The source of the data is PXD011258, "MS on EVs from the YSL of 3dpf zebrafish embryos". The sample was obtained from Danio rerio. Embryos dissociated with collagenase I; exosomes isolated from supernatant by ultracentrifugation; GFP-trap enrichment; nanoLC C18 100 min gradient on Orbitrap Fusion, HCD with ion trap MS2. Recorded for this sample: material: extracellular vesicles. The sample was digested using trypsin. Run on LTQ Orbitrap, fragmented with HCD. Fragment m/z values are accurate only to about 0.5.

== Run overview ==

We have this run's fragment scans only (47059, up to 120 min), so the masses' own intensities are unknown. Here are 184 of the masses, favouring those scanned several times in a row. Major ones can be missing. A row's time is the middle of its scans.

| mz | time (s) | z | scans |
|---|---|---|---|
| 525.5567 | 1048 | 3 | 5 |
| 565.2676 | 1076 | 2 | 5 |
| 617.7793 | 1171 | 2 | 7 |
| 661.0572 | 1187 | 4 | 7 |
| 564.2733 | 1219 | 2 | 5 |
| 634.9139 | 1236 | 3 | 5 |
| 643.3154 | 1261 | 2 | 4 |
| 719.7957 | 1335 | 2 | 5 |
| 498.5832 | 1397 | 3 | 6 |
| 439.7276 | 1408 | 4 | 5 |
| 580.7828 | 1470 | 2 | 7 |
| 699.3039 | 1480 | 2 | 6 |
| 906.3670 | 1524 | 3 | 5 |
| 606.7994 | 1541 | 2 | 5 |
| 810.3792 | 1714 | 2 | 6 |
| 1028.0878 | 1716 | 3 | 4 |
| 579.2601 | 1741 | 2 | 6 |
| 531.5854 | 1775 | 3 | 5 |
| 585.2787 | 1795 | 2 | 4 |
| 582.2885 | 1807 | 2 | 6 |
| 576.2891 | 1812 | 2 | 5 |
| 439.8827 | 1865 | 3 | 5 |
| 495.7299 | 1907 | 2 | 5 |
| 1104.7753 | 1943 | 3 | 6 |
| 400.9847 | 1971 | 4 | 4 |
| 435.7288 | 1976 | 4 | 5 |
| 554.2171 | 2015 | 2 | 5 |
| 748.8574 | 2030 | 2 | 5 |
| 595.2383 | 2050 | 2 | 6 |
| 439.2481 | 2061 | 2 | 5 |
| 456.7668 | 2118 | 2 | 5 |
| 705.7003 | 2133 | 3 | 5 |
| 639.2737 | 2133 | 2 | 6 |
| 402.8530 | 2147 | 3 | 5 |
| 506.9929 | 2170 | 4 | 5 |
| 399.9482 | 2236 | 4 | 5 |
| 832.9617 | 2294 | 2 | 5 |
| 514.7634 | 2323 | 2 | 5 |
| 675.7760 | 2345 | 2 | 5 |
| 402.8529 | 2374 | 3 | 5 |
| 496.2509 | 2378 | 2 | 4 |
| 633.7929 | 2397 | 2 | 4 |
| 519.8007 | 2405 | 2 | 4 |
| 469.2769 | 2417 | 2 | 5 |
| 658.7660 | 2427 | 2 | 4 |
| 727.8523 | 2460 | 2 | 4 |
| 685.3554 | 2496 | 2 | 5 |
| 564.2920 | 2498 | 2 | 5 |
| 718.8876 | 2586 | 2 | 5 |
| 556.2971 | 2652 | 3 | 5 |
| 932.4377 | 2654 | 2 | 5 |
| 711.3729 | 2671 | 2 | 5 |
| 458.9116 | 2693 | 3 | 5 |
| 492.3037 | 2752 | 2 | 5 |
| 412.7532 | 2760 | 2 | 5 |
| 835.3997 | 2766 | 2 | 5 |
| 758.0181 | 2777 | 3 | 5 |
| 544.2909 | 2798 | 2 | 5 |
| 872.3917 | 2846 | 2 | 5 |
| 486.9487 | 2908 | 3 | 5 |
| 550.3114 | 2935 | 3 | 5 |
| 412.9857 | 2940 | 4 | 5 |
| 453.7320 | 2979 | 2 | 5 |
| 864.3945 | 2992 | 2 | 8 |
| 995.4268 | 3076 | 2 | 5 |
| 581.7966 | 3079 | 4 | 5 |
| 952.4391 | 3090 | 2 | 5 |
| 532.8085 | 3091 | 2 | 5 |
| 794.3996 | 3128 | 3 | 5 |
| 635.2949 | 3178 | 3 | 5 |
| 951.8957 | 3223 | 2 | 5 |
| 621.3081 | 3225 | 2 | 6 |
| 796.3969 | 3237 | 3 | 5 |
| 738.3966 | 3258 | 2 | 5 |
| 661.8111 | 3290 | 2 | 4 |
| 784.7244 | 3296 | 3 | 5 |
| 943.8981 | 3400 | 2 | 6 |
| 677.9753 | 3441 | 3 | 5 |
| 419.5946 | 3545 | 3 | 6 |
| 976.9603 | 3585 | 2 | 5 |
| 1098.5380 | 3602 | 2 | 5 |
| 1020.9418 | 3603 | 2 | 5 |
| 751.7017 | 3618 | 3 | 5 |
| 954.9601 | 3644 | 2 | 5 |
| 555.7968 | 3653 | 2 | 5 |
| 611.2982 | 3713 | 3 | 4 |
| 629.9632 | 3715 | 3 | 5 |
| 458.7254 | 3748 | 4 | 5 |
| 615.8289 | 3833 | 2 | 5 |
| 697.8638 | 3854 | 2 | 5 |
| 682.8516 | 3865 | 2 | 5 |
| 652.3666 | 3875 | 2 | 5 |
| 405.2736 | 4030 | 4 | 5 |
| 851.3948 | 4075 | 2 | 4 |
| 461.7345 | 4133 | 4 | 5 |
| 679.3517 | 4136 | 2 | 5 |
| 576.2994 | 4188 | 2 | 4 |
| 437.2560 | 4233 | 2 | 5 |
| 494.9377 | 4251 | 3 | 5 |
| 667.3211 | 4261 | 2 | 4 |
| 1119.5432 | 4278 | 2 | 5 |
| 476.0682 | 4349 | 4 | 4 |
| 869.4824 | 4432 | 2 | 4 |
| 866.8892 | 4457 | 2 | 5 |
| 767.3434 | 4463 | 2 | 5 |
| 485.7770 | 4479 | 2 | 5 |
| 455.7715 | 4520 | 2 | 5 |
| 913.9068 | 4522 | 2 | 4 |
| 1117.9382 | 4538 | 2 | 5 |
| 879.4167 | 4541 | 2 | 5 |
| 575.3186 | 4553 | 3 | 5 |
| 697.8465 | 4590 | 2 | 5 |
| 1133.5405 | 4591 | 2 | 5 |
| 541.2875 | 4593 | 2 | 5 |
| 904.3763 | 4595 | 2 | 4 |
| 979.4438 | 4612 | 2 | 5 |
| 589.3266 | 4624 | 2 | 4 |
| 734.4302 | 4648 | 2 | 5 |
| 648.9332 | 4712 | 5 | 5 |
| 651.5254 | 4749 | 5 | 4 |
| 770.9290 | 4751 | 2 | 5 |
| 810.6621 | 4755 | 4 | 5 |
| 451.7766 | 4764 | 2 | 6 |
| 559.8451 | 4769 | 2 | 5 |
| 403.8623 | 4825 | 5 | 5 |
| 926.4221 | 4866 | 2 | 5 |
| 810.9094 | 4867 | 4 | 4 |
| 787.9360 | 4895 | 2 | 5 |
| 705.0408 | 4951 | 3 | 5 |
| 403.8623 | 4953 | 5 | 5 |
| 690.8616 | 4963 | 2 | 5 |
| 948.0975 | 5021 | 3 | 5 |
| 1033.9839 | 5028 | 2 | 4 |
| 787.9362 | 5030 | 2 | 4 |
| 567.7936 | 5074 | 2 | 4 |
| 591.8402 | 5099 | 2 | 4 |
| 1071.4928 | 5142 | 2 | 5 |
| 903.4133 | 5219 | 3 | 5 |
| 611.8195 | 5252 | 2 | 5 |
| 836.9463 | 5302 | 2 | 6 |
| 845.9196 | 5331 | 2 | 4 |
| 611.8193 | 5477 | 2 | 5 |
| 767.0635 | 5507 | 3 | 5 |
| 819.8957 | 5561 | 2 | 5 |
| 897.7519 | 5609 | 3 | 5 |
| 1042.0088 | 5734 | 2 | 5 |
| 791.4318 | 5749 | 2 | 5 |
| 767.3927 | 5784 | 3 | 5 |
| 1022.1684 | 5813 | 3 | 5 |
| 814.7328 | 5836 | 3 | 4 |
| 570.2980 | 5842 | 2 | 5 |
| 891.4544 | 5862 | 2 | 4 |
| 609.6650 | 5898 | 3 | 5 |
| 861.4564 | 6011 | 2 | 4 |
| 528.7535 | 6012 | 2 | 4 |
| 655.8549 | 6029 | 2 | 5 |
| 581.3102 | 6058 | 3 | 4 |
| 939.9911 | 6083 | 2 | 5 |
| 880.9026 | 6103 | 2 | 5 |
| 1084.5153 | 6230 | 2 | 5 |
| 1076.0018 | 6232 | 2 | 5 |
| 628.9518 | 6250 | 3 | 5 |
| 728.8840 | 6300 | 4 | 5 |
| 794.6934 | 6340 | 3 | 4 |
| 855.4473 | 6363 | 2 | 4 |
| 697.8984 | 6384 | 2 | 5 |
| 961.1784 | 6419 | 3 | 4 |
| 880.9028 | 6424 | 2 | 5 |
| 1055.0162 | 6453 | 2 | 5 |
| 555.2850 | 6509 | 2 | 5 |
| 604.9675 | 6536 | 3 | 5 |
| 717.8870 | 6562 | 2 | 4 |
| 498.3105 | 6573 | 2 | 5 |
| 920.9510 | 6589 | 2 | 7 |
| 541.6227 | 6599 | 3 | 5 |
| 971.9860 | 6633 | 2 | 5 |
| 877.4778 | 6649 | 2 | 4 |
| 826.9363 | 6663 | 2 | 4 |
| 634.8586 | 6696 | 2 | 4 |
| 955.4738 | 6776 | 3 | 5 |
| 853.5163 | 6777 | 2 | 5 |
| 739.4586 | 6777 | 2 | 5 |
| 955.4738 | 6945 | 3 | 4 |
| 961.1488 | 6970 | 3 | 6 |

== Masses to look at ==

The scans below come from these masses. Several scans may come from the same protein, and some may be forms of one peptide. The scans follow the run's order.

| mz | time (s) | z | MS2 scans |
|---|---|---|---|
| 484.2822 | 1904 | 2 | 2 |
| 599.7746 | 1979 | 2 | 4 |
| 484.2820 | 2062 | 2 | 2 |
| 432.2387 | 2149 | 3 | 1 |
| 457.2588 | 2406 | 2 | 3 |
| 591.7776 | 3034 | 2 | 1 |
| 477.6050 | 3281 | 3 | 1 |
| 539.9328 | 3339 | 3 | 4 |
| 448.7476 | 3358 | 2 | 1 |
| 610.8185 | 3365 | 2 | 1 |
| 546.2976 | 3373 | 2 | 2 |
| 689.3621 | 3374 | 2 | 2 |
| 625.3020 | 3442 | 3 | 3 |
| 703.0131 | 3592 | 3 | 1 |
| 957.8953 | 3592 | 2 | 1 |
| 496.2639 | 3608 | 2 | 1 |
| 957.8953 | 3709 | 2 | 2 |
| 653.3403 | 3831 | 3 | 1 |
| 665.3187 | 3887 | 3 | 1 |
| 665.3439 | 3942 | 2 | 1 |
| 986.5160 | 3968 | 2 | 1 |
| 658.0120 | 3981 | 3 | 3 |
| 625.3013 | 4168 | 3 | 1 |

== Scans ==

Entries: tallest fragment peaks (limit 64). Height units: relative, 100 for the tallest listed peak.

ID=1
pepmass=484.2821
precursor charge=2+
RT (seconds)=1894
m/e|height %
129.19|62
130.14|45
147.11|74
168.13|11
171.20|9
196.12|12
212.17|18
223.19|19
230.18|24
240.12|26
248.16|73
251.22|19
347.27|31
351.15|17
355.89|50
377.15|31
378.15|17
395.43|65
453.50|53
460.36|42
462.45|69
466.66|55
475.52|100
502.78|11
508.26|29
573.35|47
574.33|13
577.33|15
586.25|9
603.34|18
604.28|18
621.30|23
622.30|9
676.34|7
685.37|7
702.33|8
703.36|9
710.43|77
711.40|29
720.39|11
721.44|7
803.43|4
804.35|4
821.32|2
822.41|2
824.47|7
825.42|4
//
Peak labels:
mz,ion
147.11,y1
248.16,y2
347.27,y3
460.36,y4
573.35,y5
710.43,y6
355.89,y6^2+
824.47,y7
508.26,b4
621.30,b5
720.39,b6
821.32,b7
129.19,y1-H2O
240.12,b2-H2O
377.15,b3-H2O
603.34,b5-H2O
702.33,b6-H2O
703.36,b6-NH3
803.43,b7-H2O
804.35,b7-NH3
230.18,a2 or y2-H2O
475.52,parent-H2O^2+
574.33,y5 M+1
622.30,b5 M+1
711.40,y6 M+1
825.42,y7 M+1
Likeliest peptide: (+42.01)-TNHIIVTK
Reliability: 80%
Source protein: a variant or close relative of Vitellogenin 1 (vtg1, Q1LWN2), if the peptide is right

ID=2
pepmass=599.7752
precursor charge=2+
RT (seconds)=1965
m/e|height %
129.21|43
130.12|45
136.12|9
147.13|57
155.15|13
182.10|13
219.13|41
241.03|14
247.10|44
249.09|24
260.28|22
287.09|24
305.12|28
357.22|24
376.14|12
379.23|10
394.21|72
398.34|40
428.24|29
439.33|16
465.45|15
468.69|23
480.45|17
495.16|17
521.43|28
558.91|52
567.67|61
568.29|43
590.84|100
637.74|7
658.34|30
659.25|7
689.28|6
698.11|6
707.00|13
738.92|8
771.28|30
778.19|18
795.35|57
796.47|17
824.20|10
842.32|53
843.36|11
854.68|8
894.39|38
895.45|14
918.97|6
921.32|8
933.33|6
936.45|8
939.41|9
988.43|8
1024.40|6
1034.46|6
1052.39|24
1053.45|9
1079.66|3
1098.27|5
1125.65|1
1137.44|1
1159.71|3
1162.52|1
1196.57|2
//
Peak labels:
mz,ion
147.13,y1
260.28,y2
357.22,y3
428.24,y4
658.34,y6
795.35,y7
398.34,y7^2+
894.39,y8
521.43,y9^2+
305.12,b2
771.28,b6
842.32,b7
939.41,b8
1052.39,b9
287.09,b2-H2O
824.20,b7-H2O
921.32,b8-H2O
1034.46,b9-H2O
130.12,a1
376.14,a3
590.84,parent-H2O^2+
659.25,y6 M+1
796.47,y7 M+1
843.36,b7 M+1
895.45,y8 M+1
1053.45,b9 M+1
Likeliest peptide: (+42.01)-DM(+15.99)VHDDAPLK
Reliability: 45%
Source protein: a variant or close relative of Vitellogenin 1 (vtg1, Q1LWN2), if the peptide is right

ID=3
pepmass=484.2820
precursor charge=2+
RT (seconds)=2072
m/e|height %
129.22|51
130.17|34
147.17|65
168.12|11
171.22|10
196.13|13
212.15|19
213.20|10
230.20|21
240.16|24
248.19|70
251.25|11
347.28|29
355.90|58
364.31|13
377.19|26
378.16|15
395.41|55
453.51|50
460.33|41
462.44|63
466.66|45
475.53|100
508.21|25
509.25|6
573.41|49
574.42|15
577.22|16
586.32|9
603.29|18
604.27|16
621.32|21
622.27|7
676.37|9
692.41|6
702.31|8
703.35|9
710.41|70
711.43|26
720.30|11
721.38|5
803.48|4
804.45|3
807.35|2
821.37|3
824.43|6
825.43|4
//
Peak labels:
mz,ion
147.17,y1
248.19,y2
347.28,y3
460.33,y4
573.41,y5
710.41,y6
355.90,y6^2+
824.43,y7
508.21,b4
621.32,b5
720.30,b6
821.37,b7
129.22,y1-H2O
807.35,y7-NH3
240.16,b2-H2O
377.19,b3-H2O
603.29,b5-H2O
702.31,b6-H2O
703.35,b6-NH3
803.48,b7-H2O
230.20,a2 or y2-H2O
475.53,parent-H2O^2+
509.25,b4 M+1
574.42,y5 M+1
622.27,b5 M+1
711.43,y6 M+1
721.38,b6 M+1
825.43,y7 M+1
Likeliest peptide: (+42.01)-TNHIIVTK
Reliability: 80%
Source protein: a variant or close relative of Vitellogenin 1 (vtg1, Q1LWN2), if the peptide is right

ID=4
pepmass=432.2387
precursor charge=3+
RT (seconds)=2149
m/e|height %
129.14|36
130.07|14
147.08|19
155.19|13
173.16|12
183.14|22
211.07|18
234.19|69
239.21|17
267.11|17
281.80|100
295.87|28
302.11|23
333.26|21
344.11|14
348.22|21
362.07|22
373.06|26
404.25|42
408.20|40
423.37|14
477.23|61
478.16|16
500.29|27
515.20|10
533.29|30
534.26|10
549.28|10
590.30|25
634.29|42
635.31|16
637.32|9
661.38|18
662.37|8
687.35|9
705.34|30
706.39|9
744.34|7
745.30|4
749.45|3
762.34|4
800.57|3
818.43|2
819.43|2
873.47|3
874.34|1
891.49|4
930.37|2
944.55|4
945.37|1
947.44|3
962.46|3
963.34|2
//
Peak labels:
mz,ion
147.08,y1
234.19,y2
333.26,y3
404.25,y4
533.29,y5
267.11,y5^2+
634.29,y6
705.34,y7
818.43,y8
947.44,y9
211.07,b2
348.22,b3
477.23,b4
239.21,b4^2+
590.30,b5
295.87,b5^2+
661.38,b6
762.34,b7
891.49,b8
962.46,b9
129.14,y1-H2O
515.20,y5-H2O
687.35,y7-H2O
744.34,b7-H2O
873.47,b8-H2O
944.55,b9-H2O
183.14,a2
478.16,b4 M+1
534.26,y5 M+1
635.31,y6 M+1
662.37,b6 M+1
706.39,y7 M+1
745.30,b7-H2O M+1
874.34,b8-H2O M+1
945.37,b9-H2O M+1
963.34,b9 M+1
Likeliest peptide: PIHEIATEAVSK
Reliability: 99%
Source protein: a variant or close relative of Vitellogenin 1 (vtg1, Q1LWN2)

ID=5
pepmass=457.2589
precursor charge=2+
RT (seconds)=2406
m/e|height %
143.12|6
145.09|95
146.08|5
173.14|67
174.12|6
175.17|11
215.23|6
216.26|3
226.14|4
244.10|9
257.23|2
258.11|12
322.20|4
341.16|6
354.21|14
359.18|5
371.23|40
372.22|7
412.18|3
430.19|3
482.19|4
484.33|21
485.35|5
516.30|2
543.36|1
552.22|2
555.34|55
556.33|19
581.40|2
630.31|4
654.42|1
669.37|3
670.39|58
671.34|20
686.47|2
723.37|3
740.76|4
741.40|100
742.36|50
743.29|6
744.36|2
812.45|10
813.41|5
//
Peak labels:
mz,ion
175.17,y1
371.23,y3
484.33,y4
555.34,y5
670.39,y6
741.40,y7
812.45,y8
173.14,b2
244.10,b3
359.18,b4
430.19,b5
543.36,b6
257.23,y2-NH3
354.21,y3-NH3
723.37,y7-H2O
226.14,b3-H2O
341.16,b4-H2O
412.18,b5-H2O
145.09,a2
372.22,y3 M+1
485.35,y4 M+1
556.33,y5 M+1
671.34,y6 M+1
742.36,y7 M+1
813.41,y8 M+1
Likeliest peptide: TAAN(+0.98)ALPVR
Reliability: 99%
Source protein: a variant or close relative of Vitellogenin 1 (vtg1, Q1LWN2)

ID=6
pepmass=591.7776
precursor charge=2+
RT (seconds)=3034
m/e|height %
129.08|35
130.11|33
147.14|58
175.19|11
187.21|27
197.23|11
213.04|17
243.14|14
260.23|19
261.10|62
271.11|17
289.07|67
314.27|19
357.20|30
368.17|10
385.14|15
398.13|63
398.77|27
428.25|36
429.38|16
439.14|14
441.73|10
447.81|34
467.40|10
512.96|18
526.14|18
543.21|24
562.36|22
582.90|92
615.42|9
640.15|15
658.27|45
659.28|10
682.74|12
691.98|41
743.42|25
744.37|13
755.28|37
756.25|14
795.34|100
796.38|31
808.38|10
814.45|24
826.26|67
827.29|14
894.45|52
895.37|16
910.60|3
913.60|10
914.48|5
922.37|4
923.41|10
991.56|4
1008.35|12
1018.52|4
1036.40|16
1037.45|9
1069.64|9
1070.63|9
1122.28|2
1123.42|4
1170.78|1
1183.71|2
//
Peak labels:
mz,ion
147.14,y1
260.23,y2
357.20,y3
428.25,y4
543.21,y5
658.27,y6
795.34,y7
398.13,y7^2+
894.45,y8
447.81,y8^2+
289.07,b2
640.15,b5
755.28,b6
826.26,b7
923.41,b8
1036.40,b9
129.08,y1-H2O
243.14,y2-NH3
271.11,b2-H2O
1018.52,b9-H2O
261.10,a2
582.90,parent-H2O^2+
659.28,y6 M+1
756.25,b6 M+1
796.38,y7 M+1
827.29,b7 M+1
895.37,y8 M+1
1037.45,b9 M+1
Likeliest peptide: (+42.01)-DMVHDDAPLK
Reliability: 65%
Source protein: a variant or close relative of Vitellogenin 1 (vtg1, Q1LWN2), if the peptide is right

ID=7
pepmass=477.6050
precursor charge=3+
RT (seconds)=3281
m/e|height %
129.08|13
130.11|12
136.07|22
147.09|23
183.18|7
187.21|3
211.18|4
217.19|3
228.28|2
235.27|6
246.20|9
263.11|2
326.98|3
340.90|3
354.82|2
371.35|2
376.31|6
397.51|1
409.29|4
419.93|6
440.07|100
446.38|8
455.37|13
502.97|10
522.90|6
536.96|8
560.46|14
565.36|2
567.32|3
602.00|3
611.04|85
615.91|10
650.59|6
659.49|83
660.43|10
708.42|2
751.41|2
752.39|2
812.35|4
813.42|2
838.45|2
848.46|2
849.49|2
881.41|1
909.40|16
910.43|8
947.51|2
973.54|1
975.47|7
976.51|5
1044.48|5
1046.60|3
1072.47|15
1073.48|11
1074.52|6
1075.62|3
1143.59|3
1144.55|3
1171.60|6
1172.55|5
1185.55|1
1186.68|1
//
Peak labels:
mz,ion
147.09,y1
246.20,y2
567.32,y5
751.41,y7
376.31,y7^2+
848.46,y8
560.46,y10^2+
611.04,y11^2+
659.49,y12^2+
440.07,y12^3+
211.18,b2
340.90,b6^2+
1185.55,b11
129.08,y1-H2O
228.28,y2-H2O
602.00,y11-H2O^2+
565.36,b5-H2O
183.18,a2
502.97,y9^2+ or b10-H2O^2+
136.07,immonium Y
1186.68,b11 M+1
Likeliest peptide: LPTDRPLASAYVK
Reliability: 99%
Source protein: a variant or close relative of Vitellogenin 1 (vtg1, Q1LWN2)

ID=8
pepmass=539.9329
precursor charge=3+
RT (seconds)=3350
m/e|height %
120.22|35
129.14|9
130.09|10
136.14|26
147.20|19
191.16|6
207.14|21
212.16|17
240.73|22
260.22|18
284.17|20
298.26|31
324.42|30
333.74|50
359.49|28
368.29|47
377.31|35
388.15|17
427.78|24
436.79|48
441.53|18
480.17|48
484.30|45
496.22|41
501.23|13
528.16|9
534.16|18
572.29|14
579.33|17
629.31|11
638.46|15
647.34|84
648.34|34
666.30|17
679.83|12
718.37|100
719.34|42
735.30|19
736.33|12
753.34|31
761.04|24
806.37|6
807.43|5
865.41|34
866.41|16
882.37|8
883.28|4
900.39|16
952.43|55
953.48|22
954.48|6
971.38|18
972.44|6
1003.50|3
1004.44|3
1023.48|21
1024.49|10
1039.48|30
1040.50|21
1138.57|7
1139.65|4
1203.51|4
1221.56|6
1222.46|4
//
Peak labels:
mz,ion
147.20,y1
260.22,y2
484.30,y4
647.34,y5
718.37,y6
865.41,y7
952.43,y8
1039.48,y9
1138.57,y10
638.46,y11^2+
761.04,y13^2+
212.16,b2
480.17,b4
240.73,b4^2+
579.33,b5
666.30,b6
333.74,b6^2+
753.34,b7
377.31,b7^2+
900.39,b8
971.38,b9
1221.56,b11
679.83,b12^2+
129.14,y1-H2O
130.09,y1-NH3
735.30,b7-H2O
368.29,b7-H2O^2+
882.37,b8-H2O
1203.51,b11-H2O
629.31,y5-H2O or y11-H2O^2+
534.16,parent-H2O^3+
120.22,immonium F
136.14,immonium Y
648.34,y5 M+1
719.34,y6 M+1
866.41,y7 M+1
883.28,b8-H2O M+1
953.48,y8 M+1
972.44,b9 M+1
1040.50,y9 M+1
1139.65,y10 M+1
1222.46,b11 M+1
Likeliest peptide: PNMHVSSFAYSHIK
Reliability: 99%
Source protein: a variant or close relative of Vitellogenin 1 (vtg1, Q1LWN2)

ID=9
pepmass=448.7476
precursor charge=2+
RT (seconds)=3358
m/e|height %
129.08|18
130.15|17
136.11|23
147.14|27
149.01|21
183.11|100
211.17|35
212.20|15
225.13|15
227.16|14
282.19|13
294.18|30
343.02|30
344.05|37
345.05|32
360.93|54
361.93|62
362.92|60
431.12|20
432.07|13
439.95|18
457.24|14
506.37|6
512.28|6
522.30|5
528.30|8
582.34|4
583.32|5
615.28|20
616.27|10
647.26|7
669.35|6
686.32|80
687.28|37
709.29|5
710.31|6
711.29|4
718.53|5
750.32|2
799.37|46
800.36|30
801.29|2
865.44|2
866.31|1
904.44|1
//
Peak labels:
mz,ion
147.14,y1
294.18,y2
457.24,y3
528.30,y4
615.28,y5
686.32,y6
344.05,y6^2+
799.37,y7
211.17,b2
282.19,b3
750.32,b7
129.08,y1-H2O
669.35,y6-NH3
183.11,a2
439.95,parent-H2O^2+
136.11,immonium Y
616.27,y5 M+1
687.28,y6 M+1
800.36,y7 M+1
Likeliest peptide: PLASAYFK
Reliability: 99%
Source protein: a variant or close relative of Vitellogenin 1 (vtg1, Q1LWN2)

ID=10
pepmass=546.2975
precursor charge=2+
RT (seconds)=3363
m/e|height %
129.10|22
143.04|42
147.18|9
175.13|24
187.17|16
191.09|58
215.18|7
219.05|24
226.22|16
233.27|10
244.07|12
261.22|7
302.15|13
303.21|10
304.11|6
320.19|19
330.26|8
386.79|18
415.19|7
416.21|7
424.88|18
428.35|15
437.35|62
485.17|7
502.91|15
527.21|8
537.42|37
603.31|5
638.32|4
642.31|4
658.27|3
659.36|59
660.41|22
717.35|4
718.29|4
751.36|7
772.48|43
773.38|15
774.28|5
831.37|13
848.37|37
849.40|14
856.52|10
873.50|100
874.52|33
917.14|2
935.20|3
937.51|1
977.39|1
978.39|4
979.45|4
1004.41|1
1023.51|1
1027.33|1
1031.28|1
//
Peak labels:
mz,ion
175.13,y1
303.21,y2
416.21,y3
659.36,y5
330.26,y5^2+
772.48,y6
386.79,y6^2+
873.50,y7
437.35,y7^2+
502.91,y8^2+
219.05,b2
320.19,b3
642.31,y5-NH3
856.52,y7-NH3
428.35,y7-H2O^2+
302.15,b3-H2O
415.19,b4-H2O
658.27,b6-H2O
191.09,a2
537.42,parent-H2O^2+
660.41,y5 M+1
773.38,y6 M+1
874.52,y7 M+1
Likeliest peptide: SMTLDQLKR
Reliability: 99%
Source protein: a variant or close relative of Vitellogenin 1 (vtg1, Q1LWN2)

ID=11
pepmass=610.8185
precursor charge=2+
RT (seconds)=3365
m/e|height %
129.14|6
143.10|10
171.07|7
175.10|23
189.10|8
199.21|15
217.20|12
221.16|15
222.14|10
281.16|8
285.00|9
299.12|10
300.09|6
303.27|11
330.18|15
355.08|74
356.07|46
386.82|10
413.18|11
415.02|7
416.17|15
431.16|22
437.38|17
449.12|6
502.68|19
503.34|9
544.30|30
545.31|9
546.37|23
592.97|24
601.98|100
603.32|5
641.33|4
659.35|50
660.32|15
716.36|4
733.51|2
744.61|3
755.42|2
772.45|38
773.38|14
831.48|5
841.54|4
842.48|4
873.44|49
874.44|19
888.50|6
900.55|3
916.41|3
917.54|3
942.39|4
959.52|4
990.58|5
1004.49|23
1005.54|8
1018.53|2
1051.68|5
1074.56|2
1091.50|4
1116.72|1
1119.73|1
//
Against scan 10, this peptide measures about 129.04 Da heavier. The peaks in common include scan 10's y2, y3, y5, y6, y6^2+, y7, y7^2+ and y8^2+. Moved by the same mass: scan 10's b3 to 449.12 (b4 here).
Peak labels:
mz,ion
175.10,y1
303.27,y2
416.17,y3
544.30,y4
659.35,y5
772.45,y6
386.82,y6^2+
873.44,y7
437.38,y7^2+
1004.49,y8
502.68,y8^2+
1091.50,y9
546.37,y9^2+
217.20,b2
449.12,b4
641.33,y5-H2O
755.42,y6-NH3
1074.56,y9-NH3
431.16,b4-H2O
189.10,a2
1018.53,a9
330.18,b3-H2O or y5^2+
601.98,parent-H2O^2+
545.31,y4 M+1
660.32,y5 M+1
773.38,y6 M+1
874.44,y7 M+1
1005.54,y8 M+1
Likeliest peptide: ESMTLDQLKR
Reliability: 99%
Source protein: a variant or close relative of Vitellogenin 1 (vtg1, Q1LWN2)

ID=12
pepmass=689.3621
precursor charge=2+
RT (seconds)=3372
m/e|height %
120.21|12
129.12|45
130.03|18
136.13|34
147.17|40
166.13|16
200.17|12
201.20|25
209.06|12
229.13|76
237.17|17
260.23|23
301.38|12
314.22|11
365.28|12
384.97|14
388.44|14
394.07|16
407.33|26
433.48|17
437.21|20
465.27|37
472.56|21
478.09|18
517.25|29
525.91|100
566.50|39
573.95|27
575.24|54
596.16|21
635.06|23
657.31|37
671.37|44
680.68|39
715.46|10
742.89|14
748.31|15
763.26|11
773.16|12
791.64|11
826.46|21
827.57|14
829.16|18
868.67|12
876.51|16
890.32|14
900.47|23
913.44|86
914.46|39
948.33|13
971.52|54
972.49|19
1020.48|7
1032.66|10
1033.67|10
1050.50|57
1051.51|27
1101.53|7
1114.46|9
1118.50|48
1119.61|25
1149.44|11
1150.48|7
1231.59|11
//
Peak labels:
mz,ion
147.17,y1
260.23,y2
407.33,y3
826.46,y7
913.44,y8
1050.50,y9
525.91,y9^2+
575.24,y10^2+
229.13,b2
465.27,b4
715.46,b6
900.47,b8
971.52,b9
1118.50,b10
1231.59,b11
129.12,y1-H2O
1101.53,b10-NH3
201.20,a2
437.21,a4
680.68,parent-H2O^2+
120.21,immonium F
136.13,immonium Y
827.57,y7 M+1
914.46,y8 M+1
972.49,b9 M+1
1051.51,y9 M+1
1119.61,b10 M+1
Likeliest peptide: VEVHSYNAAFIK
Reliability: 99%
Source protein: a variant or close relative of Vitellogenin 1 (vtg1, Q1LWN2)

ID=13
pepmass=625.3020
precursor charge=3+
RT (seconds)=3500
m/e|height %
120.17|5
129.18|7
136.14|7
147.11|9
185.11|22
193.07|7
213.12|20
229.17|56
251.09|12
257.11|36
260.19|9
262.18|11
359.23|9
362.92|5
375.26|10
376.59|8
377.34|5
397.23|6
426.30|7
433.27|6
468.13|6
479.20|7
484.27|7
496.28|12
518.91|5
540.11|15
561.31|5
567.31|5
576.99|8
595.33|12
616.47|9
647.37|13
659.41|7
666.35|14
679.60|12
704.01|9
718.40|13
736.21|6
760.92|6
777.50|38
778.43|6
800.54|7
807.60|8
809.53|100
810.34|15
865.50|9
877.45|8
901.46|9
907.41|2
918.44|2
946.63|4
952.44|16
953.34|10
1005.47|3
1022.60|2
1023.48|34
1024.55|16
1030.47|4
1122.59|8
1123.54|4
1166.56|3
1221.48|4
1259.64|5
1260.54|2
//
Peak labels:
mz,ion
147.11,y1
260.19,y2
397.23,y3
484.27,y4
647.37,y5
718.40,y6
865.50,y7
433.27,y7^2+
952.44,y8
1023.48,y9
1122.59,y10
375.26,y10^3+
1259.64,y11
704.01,y12^2+
760.92,y13^2+
809.53,y14^2+
540.11,y14^3+
257.11,b2
468.13,b4
376.59,b6^2+
426.30,b7^2+
1005.47,y9-H2O
800.54,y14-H2O^2+
496.28,b9-H2O^2+
229.17,a2
120.17,immonium F
136.14,immonium Y
953.34,y8 M+1
1024.55,y9 M+1
1123.54,y10 M+1
1260.54,y11 M+1
Likeliest peptide: (+26.02)-TEPNM(+15.99)HVASFAYSHIK
Reliability: 85%
Source protein: a variant or close relative of Vitellogenin 1 (vtg1, Q1LWN2)

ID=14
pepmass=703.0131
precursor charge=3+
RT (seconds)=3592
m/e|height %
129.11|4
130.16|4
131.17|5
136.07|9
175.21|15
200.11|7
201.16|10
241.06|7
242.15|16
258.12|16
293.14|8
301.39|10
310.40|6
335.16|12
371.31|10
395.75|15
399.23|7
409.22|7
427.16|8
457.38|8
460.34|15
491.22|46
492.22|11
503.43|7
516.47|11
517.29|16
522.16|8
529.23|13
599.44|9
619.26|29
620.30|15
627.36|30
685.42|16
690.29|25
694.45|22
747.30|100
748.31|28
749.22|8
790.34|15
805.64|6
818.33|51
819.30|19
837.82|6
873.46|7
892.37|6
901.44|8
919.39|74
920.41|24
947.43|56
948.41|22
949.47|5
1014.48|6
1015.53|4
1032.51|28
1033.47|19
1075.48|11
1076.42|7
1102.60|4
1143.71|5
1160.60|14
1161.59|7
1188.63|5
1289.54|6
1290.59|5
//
Peak labels: no assignments
Likeliest peptide: no confident match

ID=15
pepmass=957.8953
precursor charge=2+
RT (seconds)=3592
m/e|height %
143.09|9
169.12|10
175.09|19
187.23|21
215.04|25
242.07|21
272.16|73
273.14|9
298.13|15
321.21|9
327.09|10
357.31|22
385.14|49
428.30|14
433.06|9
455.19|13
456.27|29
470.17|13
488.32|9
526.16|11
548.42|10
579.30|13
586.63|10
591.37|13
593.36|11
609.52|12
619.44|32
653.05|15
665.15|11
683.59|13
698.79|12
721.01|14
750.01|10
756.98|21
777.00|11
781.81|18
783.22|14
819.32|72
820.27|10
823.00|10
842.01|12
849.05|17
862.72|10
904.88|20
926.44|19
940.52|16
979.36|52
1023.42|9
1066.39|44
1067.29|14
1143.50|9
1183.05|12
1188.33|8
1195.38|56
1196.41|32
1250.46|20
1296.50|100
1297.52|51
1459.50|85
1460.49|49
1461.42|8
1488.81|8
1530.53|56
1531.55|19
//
Peak labels:
mz,ion
175.09,y1
433.06,y3
593.36,y4
819.32,y6
979.36,y7
1066.39,y8
1195.38,y9
1296.50,y10
1459.50,y11
1530.53,y12
215.04,b2
272.16,b3
385.14,b4
456.27,b5
619.44,b6
842.01,y14-H2O^2+
187.23,a2
428.30,a5
591.37,a6
820.27,y6 M+1
1067.29,y8 M+1
1196.41,y9 M+1
1297.52,y10 M+1
1460.49,y11 M+1
1531.55,y12 M+1
Likeliest peptide: DVGLAYTESC(+57.02)PEC(+57.02)T(+27.99)ER
Reliability: 85%
Source protein: a variant or close relative of Vitellogenin 1 (vtg1, Q1LWN2)

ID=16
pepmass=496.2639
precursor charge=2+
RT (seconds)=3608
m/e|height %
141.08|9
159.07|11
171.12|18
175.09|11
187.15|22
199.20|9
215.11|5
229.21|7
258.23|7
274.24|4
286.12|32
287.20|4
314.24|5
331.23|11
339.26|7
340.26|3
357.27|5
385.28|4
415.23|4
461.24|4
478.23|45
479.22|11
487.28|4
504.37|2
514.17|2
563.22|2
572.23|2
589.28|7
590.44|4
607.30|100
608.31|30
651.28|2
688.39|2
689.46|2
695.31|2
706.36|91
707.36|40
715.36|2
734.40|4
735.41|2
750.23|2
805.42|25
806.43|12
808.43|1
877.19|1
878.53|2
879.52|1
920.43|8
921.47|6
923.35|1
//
Peak labels:
mz,ion
175.09,y1
274.24,y2
331.23,y3
478.23,y4
607.30,y5
706.36,y6
805.42,y7
920.43,y8
187.15,b2
286.12,b3
385.28,b4
514.17,b5
314.24,y3-NH3
461.24,y4-NH3
589.28,y5-H2O
688.39,y6-H2O
159.07,a2
258.23,a3
357.27,a4
487.28,parent-H2O^2+
479.22,y4 M+1
608.31,y5 M+1
707.36,y6 M+1
806.43,y7 M+1
921.47,y8 M+1
Likeliest peptide: ADVVEFGVR
Reliability: 99%
Source protein: a variant or close relative of Vitellogenin 1 (vtg1, Q1LWN2)

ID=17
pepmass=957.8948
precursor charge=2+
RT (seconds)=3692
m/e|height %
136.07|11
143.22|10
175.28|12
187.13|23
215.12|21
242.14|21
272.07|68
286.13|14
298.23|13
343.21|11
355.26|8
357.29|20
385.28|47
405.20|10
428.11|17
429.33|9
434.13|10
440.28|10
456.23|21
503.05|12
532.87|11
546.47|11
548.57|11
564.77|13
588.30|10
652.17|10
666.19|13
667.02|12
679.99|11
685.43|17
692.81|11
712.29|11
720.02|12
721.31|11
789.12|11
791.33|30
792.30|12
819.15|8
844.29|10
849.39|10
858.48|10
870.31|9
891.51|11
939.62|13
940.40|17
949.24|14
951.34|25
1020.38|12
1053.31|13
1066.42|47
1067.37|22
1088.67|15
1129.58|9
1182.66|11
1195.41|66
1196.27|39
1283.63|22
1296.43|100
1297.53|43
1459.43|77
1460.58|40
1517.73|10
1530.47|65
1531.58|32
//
Same precursor as scan 15, but 2 min later. A modification may sit on another residue here, which would move the fragments between the two sites. Recurring here: scan 15's b3, b4, b5, y8, y9, y10, y11 and y12.
Peak labels:
mz,ion
405.20,y3
791.33,y6
951.34,y7
1066.42,y8
1195.41,y9
1296.43,y10
1459.43,y11
1530.47,y12
215.12,b2
272.07,b3
385.28,b4
456.23,b5
849.39,b8
286.13,y2-H2O
891.51,y15-H2O^2+
187.13,a2
357.29,a4
136.07,immonium Y
792.30,y6 M+1
1067.37,y8 M+1
1196.27,y9 M+1
1297.53,y10 M+1
1460.58,y11 M+1
1531.58,y12 M+1
Likeliest peptide: DVGLAYTES(+27.99)C(+57.02)PEC(+57.02)TER
Reliability: 90%
Source protein: a variant or close relative of Vitellogenin 1 (vtg1, Q1LWN2)

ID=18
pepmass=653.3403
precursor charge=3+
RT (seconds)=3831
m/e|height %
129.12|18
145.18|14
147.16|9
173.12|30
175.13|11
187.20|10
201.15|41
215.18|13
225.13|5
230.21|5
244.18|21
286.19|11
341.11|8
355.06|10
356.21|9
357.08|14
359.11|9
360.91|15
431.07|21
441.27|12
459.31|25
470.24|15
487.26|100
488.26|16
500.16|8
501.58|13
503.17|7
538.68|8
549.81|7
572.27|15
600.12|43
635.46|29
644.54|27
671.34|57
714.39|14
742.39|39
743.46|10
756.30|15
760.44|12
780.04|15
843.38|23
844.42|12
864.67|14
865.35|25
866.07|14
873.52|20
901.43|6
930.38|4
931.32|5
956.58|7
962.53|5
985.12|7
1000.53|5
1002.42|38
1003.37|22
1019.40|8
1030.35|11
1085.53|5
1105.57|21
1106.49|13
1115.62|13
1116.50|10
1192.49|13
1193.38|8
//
Peak labels: no assignments
Likeliest peptide: unidentified

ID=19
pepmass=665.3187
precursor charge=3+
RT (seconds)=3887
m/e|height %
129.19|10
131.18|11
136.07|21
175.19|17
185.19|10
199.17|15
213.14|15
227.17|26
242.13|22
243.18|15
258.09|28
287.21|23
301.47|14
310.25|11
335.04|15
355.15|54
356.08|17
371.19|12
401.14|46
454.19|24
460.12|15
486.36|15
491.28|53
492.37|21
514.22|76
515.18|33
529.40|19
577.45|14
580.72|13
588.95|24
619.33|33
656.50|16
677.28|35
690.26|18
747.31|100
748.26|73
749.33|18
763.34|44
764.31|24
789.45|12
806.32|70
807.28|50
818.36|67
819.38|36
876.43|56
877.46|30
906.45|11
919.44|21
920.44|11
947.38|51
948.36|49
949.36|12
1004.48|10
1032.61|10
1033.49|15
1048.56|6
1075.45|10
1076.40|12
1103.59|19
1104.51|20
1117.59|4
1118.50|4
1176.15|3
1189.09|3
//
Peak labels:
mz,ion
175.19,y1
335.04,y2
491.28,y4
619.33,y5
310.25,y5^2+
690.26,y6
747.31,y7
818.36,y8
947.38,y9
1075.45,y10
287.21,b2
401.14,b3
514.22,b4
677.28,b5
806.32,b6
919.44,b7
588.95,b9^2+
529.40,y10-H2O^2+
136.07,immonium Y
492.37,y4 M+1
515.18,b4 M+1
819.38,y8 M+1
920.44,b7 M+1
Likeliest peptide: (+57.02)-TQNIYELQEAGAQGVC(+57.02)R
Reliability: 70%
Source protein: a variant or close relative of Vitellogenin 1 (vtg1, Q1LWN2), if the peptide is right

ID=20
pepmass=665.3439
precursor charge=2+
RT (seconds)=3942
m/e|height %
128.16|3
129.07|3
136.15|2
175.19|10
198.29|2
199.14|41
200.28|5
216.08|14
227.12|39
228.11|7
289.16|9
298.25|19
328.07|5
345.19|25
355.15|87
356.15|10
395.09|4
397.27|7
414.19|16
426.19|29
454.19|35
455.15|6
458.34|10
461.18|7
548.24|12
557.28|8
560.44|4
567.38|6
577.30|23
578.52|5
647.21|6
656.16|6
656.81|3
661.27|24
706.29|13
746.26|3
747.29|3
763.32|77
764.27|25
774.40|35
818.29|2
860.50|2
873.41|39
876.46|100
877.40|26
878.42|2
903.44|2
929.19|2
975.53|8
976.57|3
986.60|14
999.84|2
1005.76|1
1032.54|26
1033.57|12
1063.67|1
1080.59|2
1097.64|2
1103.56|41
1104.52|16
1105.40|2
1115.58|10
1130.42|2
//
Peak labels:
mz,ion
175.19,y1
414.19,y4
577.30,y5
706.29,y6
763.32,y7
876.46,y8
975.53,y9
1032.54,y10
1103.56,y11
227.12,b2
298.25,b3
355.15,b4
454.19,b5
567.38,b6
397.27,y4-NH3
746.26,y7-NH3
199.14,a2
426.19,a5
136.15,immonium Y
356.15,b4 M+1
455.15,b5 M+1
764.27,y7 M+1
877.40,y8 M+1
976.57,y9 M+1
1033.57,y10 M+1
1104.52,y11 M+1
Likeliest peptide: (+26.02)-AEAGVLGEYPAAR
Reliability: 85%
Source protein: a variant or close relative of Vitellogenin 1 (vtg1, Q1LWN2)

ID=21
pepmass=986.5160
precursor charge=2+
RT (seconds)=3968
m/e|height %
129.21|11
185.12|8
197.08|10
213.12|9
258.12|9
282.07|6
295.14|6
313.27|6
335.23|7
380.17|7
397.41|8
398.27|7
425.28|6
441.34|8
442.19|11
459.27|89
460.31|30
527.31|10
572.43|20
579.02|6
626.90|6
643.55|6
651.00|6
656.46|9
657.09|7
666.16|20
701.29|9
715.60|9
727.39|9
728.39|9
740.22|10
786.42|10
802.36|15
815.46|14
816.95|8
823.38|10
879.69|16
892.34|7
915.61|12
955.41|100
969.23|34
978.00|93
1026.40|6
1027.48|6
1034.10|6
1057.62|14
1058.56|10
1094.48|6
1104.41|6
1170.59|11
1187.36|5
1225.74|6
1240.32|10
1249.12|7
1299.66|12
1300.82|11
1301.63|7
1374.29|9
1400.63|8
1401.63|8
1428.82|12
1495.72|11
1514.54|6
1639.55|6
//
Peak labels:
mz,ion
459.27,y4
572.43,y5
643.55,y6
815.46,y8
1057.62,y10
1170.59,y11
1299.66,y12
879.69,y16^2+
802.36,b7
915.61,b8
1400.63,b13
258.12,y2-NH3
441.34,y4-H2O
442.19,y4-NH3
197.08,b2-H2O
527.31,b5-H2O
1026.40,b9-H2O
1495.72,b14-H2O
656.46,b12-H2O^2+ or b6-NH3
978.00,parent-H2O^2+
460.31,y4 M+1
1058.56,y10 M+1
1300.82,y12 M+1
1401.63,b13 M+1
Likeliest peptide: (+42.01)-ATNSEKEIELTAALPSQK
Reliability: 35%
Source protein: a variant or close relative of Vitellogenin 1 (vtg1, Q1LWN2), if the peptide is right

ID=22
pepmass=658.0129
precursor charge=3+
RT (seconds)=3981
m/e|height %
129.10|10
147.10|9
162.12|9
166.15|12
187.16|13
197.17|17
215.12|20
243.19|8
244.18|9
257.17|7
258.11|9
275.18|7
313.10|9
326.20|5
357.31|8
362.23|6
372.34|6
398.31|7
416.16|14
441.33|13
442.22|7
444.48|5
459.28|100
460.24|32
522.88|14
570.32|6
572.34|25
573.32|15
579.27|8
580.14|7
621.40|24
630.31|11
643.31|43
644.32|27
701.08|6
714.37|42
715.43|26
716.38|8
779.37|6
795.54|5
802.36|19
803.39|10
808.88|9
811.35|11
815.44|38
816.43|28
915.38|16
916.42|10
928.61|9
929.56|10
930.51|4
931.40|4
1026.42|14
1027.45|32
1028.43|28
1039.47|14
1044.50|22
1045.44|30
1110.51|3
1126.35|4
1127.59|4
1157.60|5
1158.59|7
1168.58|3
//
Peak labels:
mz,ion
147.10,y1
275.18,y2
362.23,y3
459.28,y4
572.34,y5
643.31,y6
714.37,y7
815.44,y8
928.61,y9
215.12,b2
416.16,b4
802.36,b7
915.38,b8
1044.50,b9
522.88,b9^2+
1157.60,b10
579.27,b10^2+
630.31,b11^2+
701.08,b13^2+
129.10,y1-H2O
257.17,y2-H2O
258.11,y2-NH3
441.33,y4-H2O
197.17,b2-H2O
398.31,b4-H2O
570.32,b10-H2O^2+
187.16,a2
460.24,y4 M+1
803.39,b7 M+1
916.42,b8 M+1
Likeliest peptide: (+42.01)-ATNSEKEIELTAALPSQK
Reliability: 80%
Source protein: a variant or close relative of Vitellogenin 1 (vtg1, Q1LWN2), if the peptide is right

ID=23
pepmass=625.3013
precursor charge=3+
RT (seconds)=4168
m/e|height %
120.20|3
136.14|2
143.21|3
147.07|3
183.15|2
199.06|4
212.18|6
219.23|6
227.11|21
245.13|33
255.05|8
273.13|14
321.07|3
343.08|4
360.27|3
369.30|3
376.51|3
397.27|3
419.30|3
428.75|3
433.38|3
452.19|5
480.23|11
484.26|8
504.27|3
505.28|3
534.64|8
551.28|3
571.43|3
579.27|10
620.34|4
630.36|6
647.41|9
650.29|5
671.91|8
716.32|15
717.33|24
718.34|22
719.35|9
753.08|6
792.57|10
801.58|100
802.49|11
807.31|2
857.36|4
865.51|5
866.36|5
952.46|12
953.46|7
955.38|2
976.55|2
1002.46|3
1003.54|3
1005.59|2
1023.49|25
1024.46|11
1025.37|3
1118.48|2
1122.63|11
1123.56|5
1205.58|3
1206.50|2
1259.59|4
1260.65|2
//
The same precursor as scan 13, but 11 min later. A modification may sit on another residue here, which would move the fragments between the two sites. Recurring here: that scan's y5, y6, y7, y7^2+, y8, y9, y10 and y11.
Peak labels:
mz,ion
147.07,y1
397.27,y3
647.41,y5
718.34,y6
865.51,y7
433.38,y7^2+
952.46,y8
1023.49,y9
1122.63,y10
1259.59,y11
753.08,y13^2+
801.58,y14^2+
534.64,y14^3+
273.13,b2
792.57,y14-H2O^2+
255.05,b2-H2O
245.13,a2
120.20,immonium F
136.14,immonium Y
719.35,y6 M+1
953.46,y8 M+1
1024.46,y9 M+1
1123.56,y10 M+1
1260.65,y11 M+1
Likeliest peptide: (+42.01)-TEPNMHVASFAYSHIK
Reliability: 85%
Source protein: a variant or close relative of Vitellogenin 1 (vtg1, Q1LWN2)

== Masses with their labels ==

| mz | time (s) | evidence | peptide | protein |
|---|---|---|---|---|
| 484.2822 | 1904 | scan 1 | (+42.01)-TNHIIVTK (uncertain) | a variant or close relative of vtg1, if the peptide is right |
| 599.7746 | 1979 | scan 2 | (+42.01)-DM(+15.99)VHDDAPLK (only a guess) | a variant or close relative of vtg1, if the peptide is right |
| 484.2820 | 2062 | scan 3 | (+42.01)-TNHIIVTK (uncertain) | a variant or close relative of vtg1, if the peptide is right |
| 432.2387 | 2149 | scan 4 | PIHEIATEAVSK | a variant or close relative of vtg1 |
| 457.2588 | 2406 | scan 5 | TAAN(+0.98)ALPVR | a variant or close relative of vtg1 |
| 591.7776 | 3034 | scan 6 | (+42.01)-DMVHDDAPLK (uncertain) | a variant or close relative of vtg1, if the peptide is right |
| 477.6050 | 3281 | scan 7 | LPTDRPLASAYVK | a variant or close relative of vtg1 |
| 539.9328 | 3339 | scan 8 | PNMHVSSFAYSHIK | a variant or close relative of vtg1 |
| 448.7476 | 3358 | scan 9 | PLASAYFK | a variant or close relative of vtg1 |
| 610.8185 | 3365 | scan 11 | ESMTLDQLKR | a variant or close relative of vtg1 |
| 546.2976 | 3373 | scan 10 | SMTLDQLKR | a variant or close relative of vtg1 |
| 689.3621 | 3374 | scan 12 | VEVHSYNAAFIK | a variant or close relative of vtg1 |
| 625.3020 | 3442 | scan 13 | (+26.02)-TEPNM(+15.99)HVASFAYSHIK | a variant or close relative of vtg1 |
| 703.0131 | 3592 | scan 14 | unknown | - |
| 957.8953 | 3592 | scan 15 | DVGLAYTESC(+57.02)PEC(+57.02)T(+27.99)ER | a variant or close relative of vtg1 |
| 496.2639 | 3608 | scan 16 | ADVVEFGVR | a variant or close relative of vtg1 |
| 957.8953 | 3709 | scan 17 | DVGLAYTES(+27.99)C(+57.02)PEC(+57.02)TER | a variant or close relative of vtg1 |
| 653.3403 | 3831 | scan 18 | unknown | - |
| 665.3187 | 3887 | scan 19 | (+57.02)-TQNIYELQEAGAQGVC(+57.02)R (uncertain) | a variant or close relative of vtg1, if the peptide is right |
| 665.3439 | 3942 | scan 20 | (+26.02)-AEAGVLGEYPAAR | a variant or close relative of vtg1 |
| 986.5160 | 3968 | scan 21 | (+42.01)-ATNSEKEIELTAALPSQK (only a guess) | a variant or close relative of vtg1, if the peptide is right |
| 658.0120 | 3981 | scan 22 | (+42.01)-ATNSEKEIELTAALPSQK (uncertain) | a variant or close relative of vtg1, if the peptide is right |
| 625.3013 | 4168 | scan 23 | (+42.01)-TEPNMHVASFAYSHIK | a variant or close relative of vtg1 |

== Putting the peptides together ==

- Scans 4, 5, 7, 8, 9, 10, 11, 12, 13, 15, 16, 17, 20 and 23: 12 peptides of Vitellogenin 1 (vtg1, Q1LWN2) or of its close relatives. Scans 1, 2, 3, 6, 19, 21 and 22 may belong here too.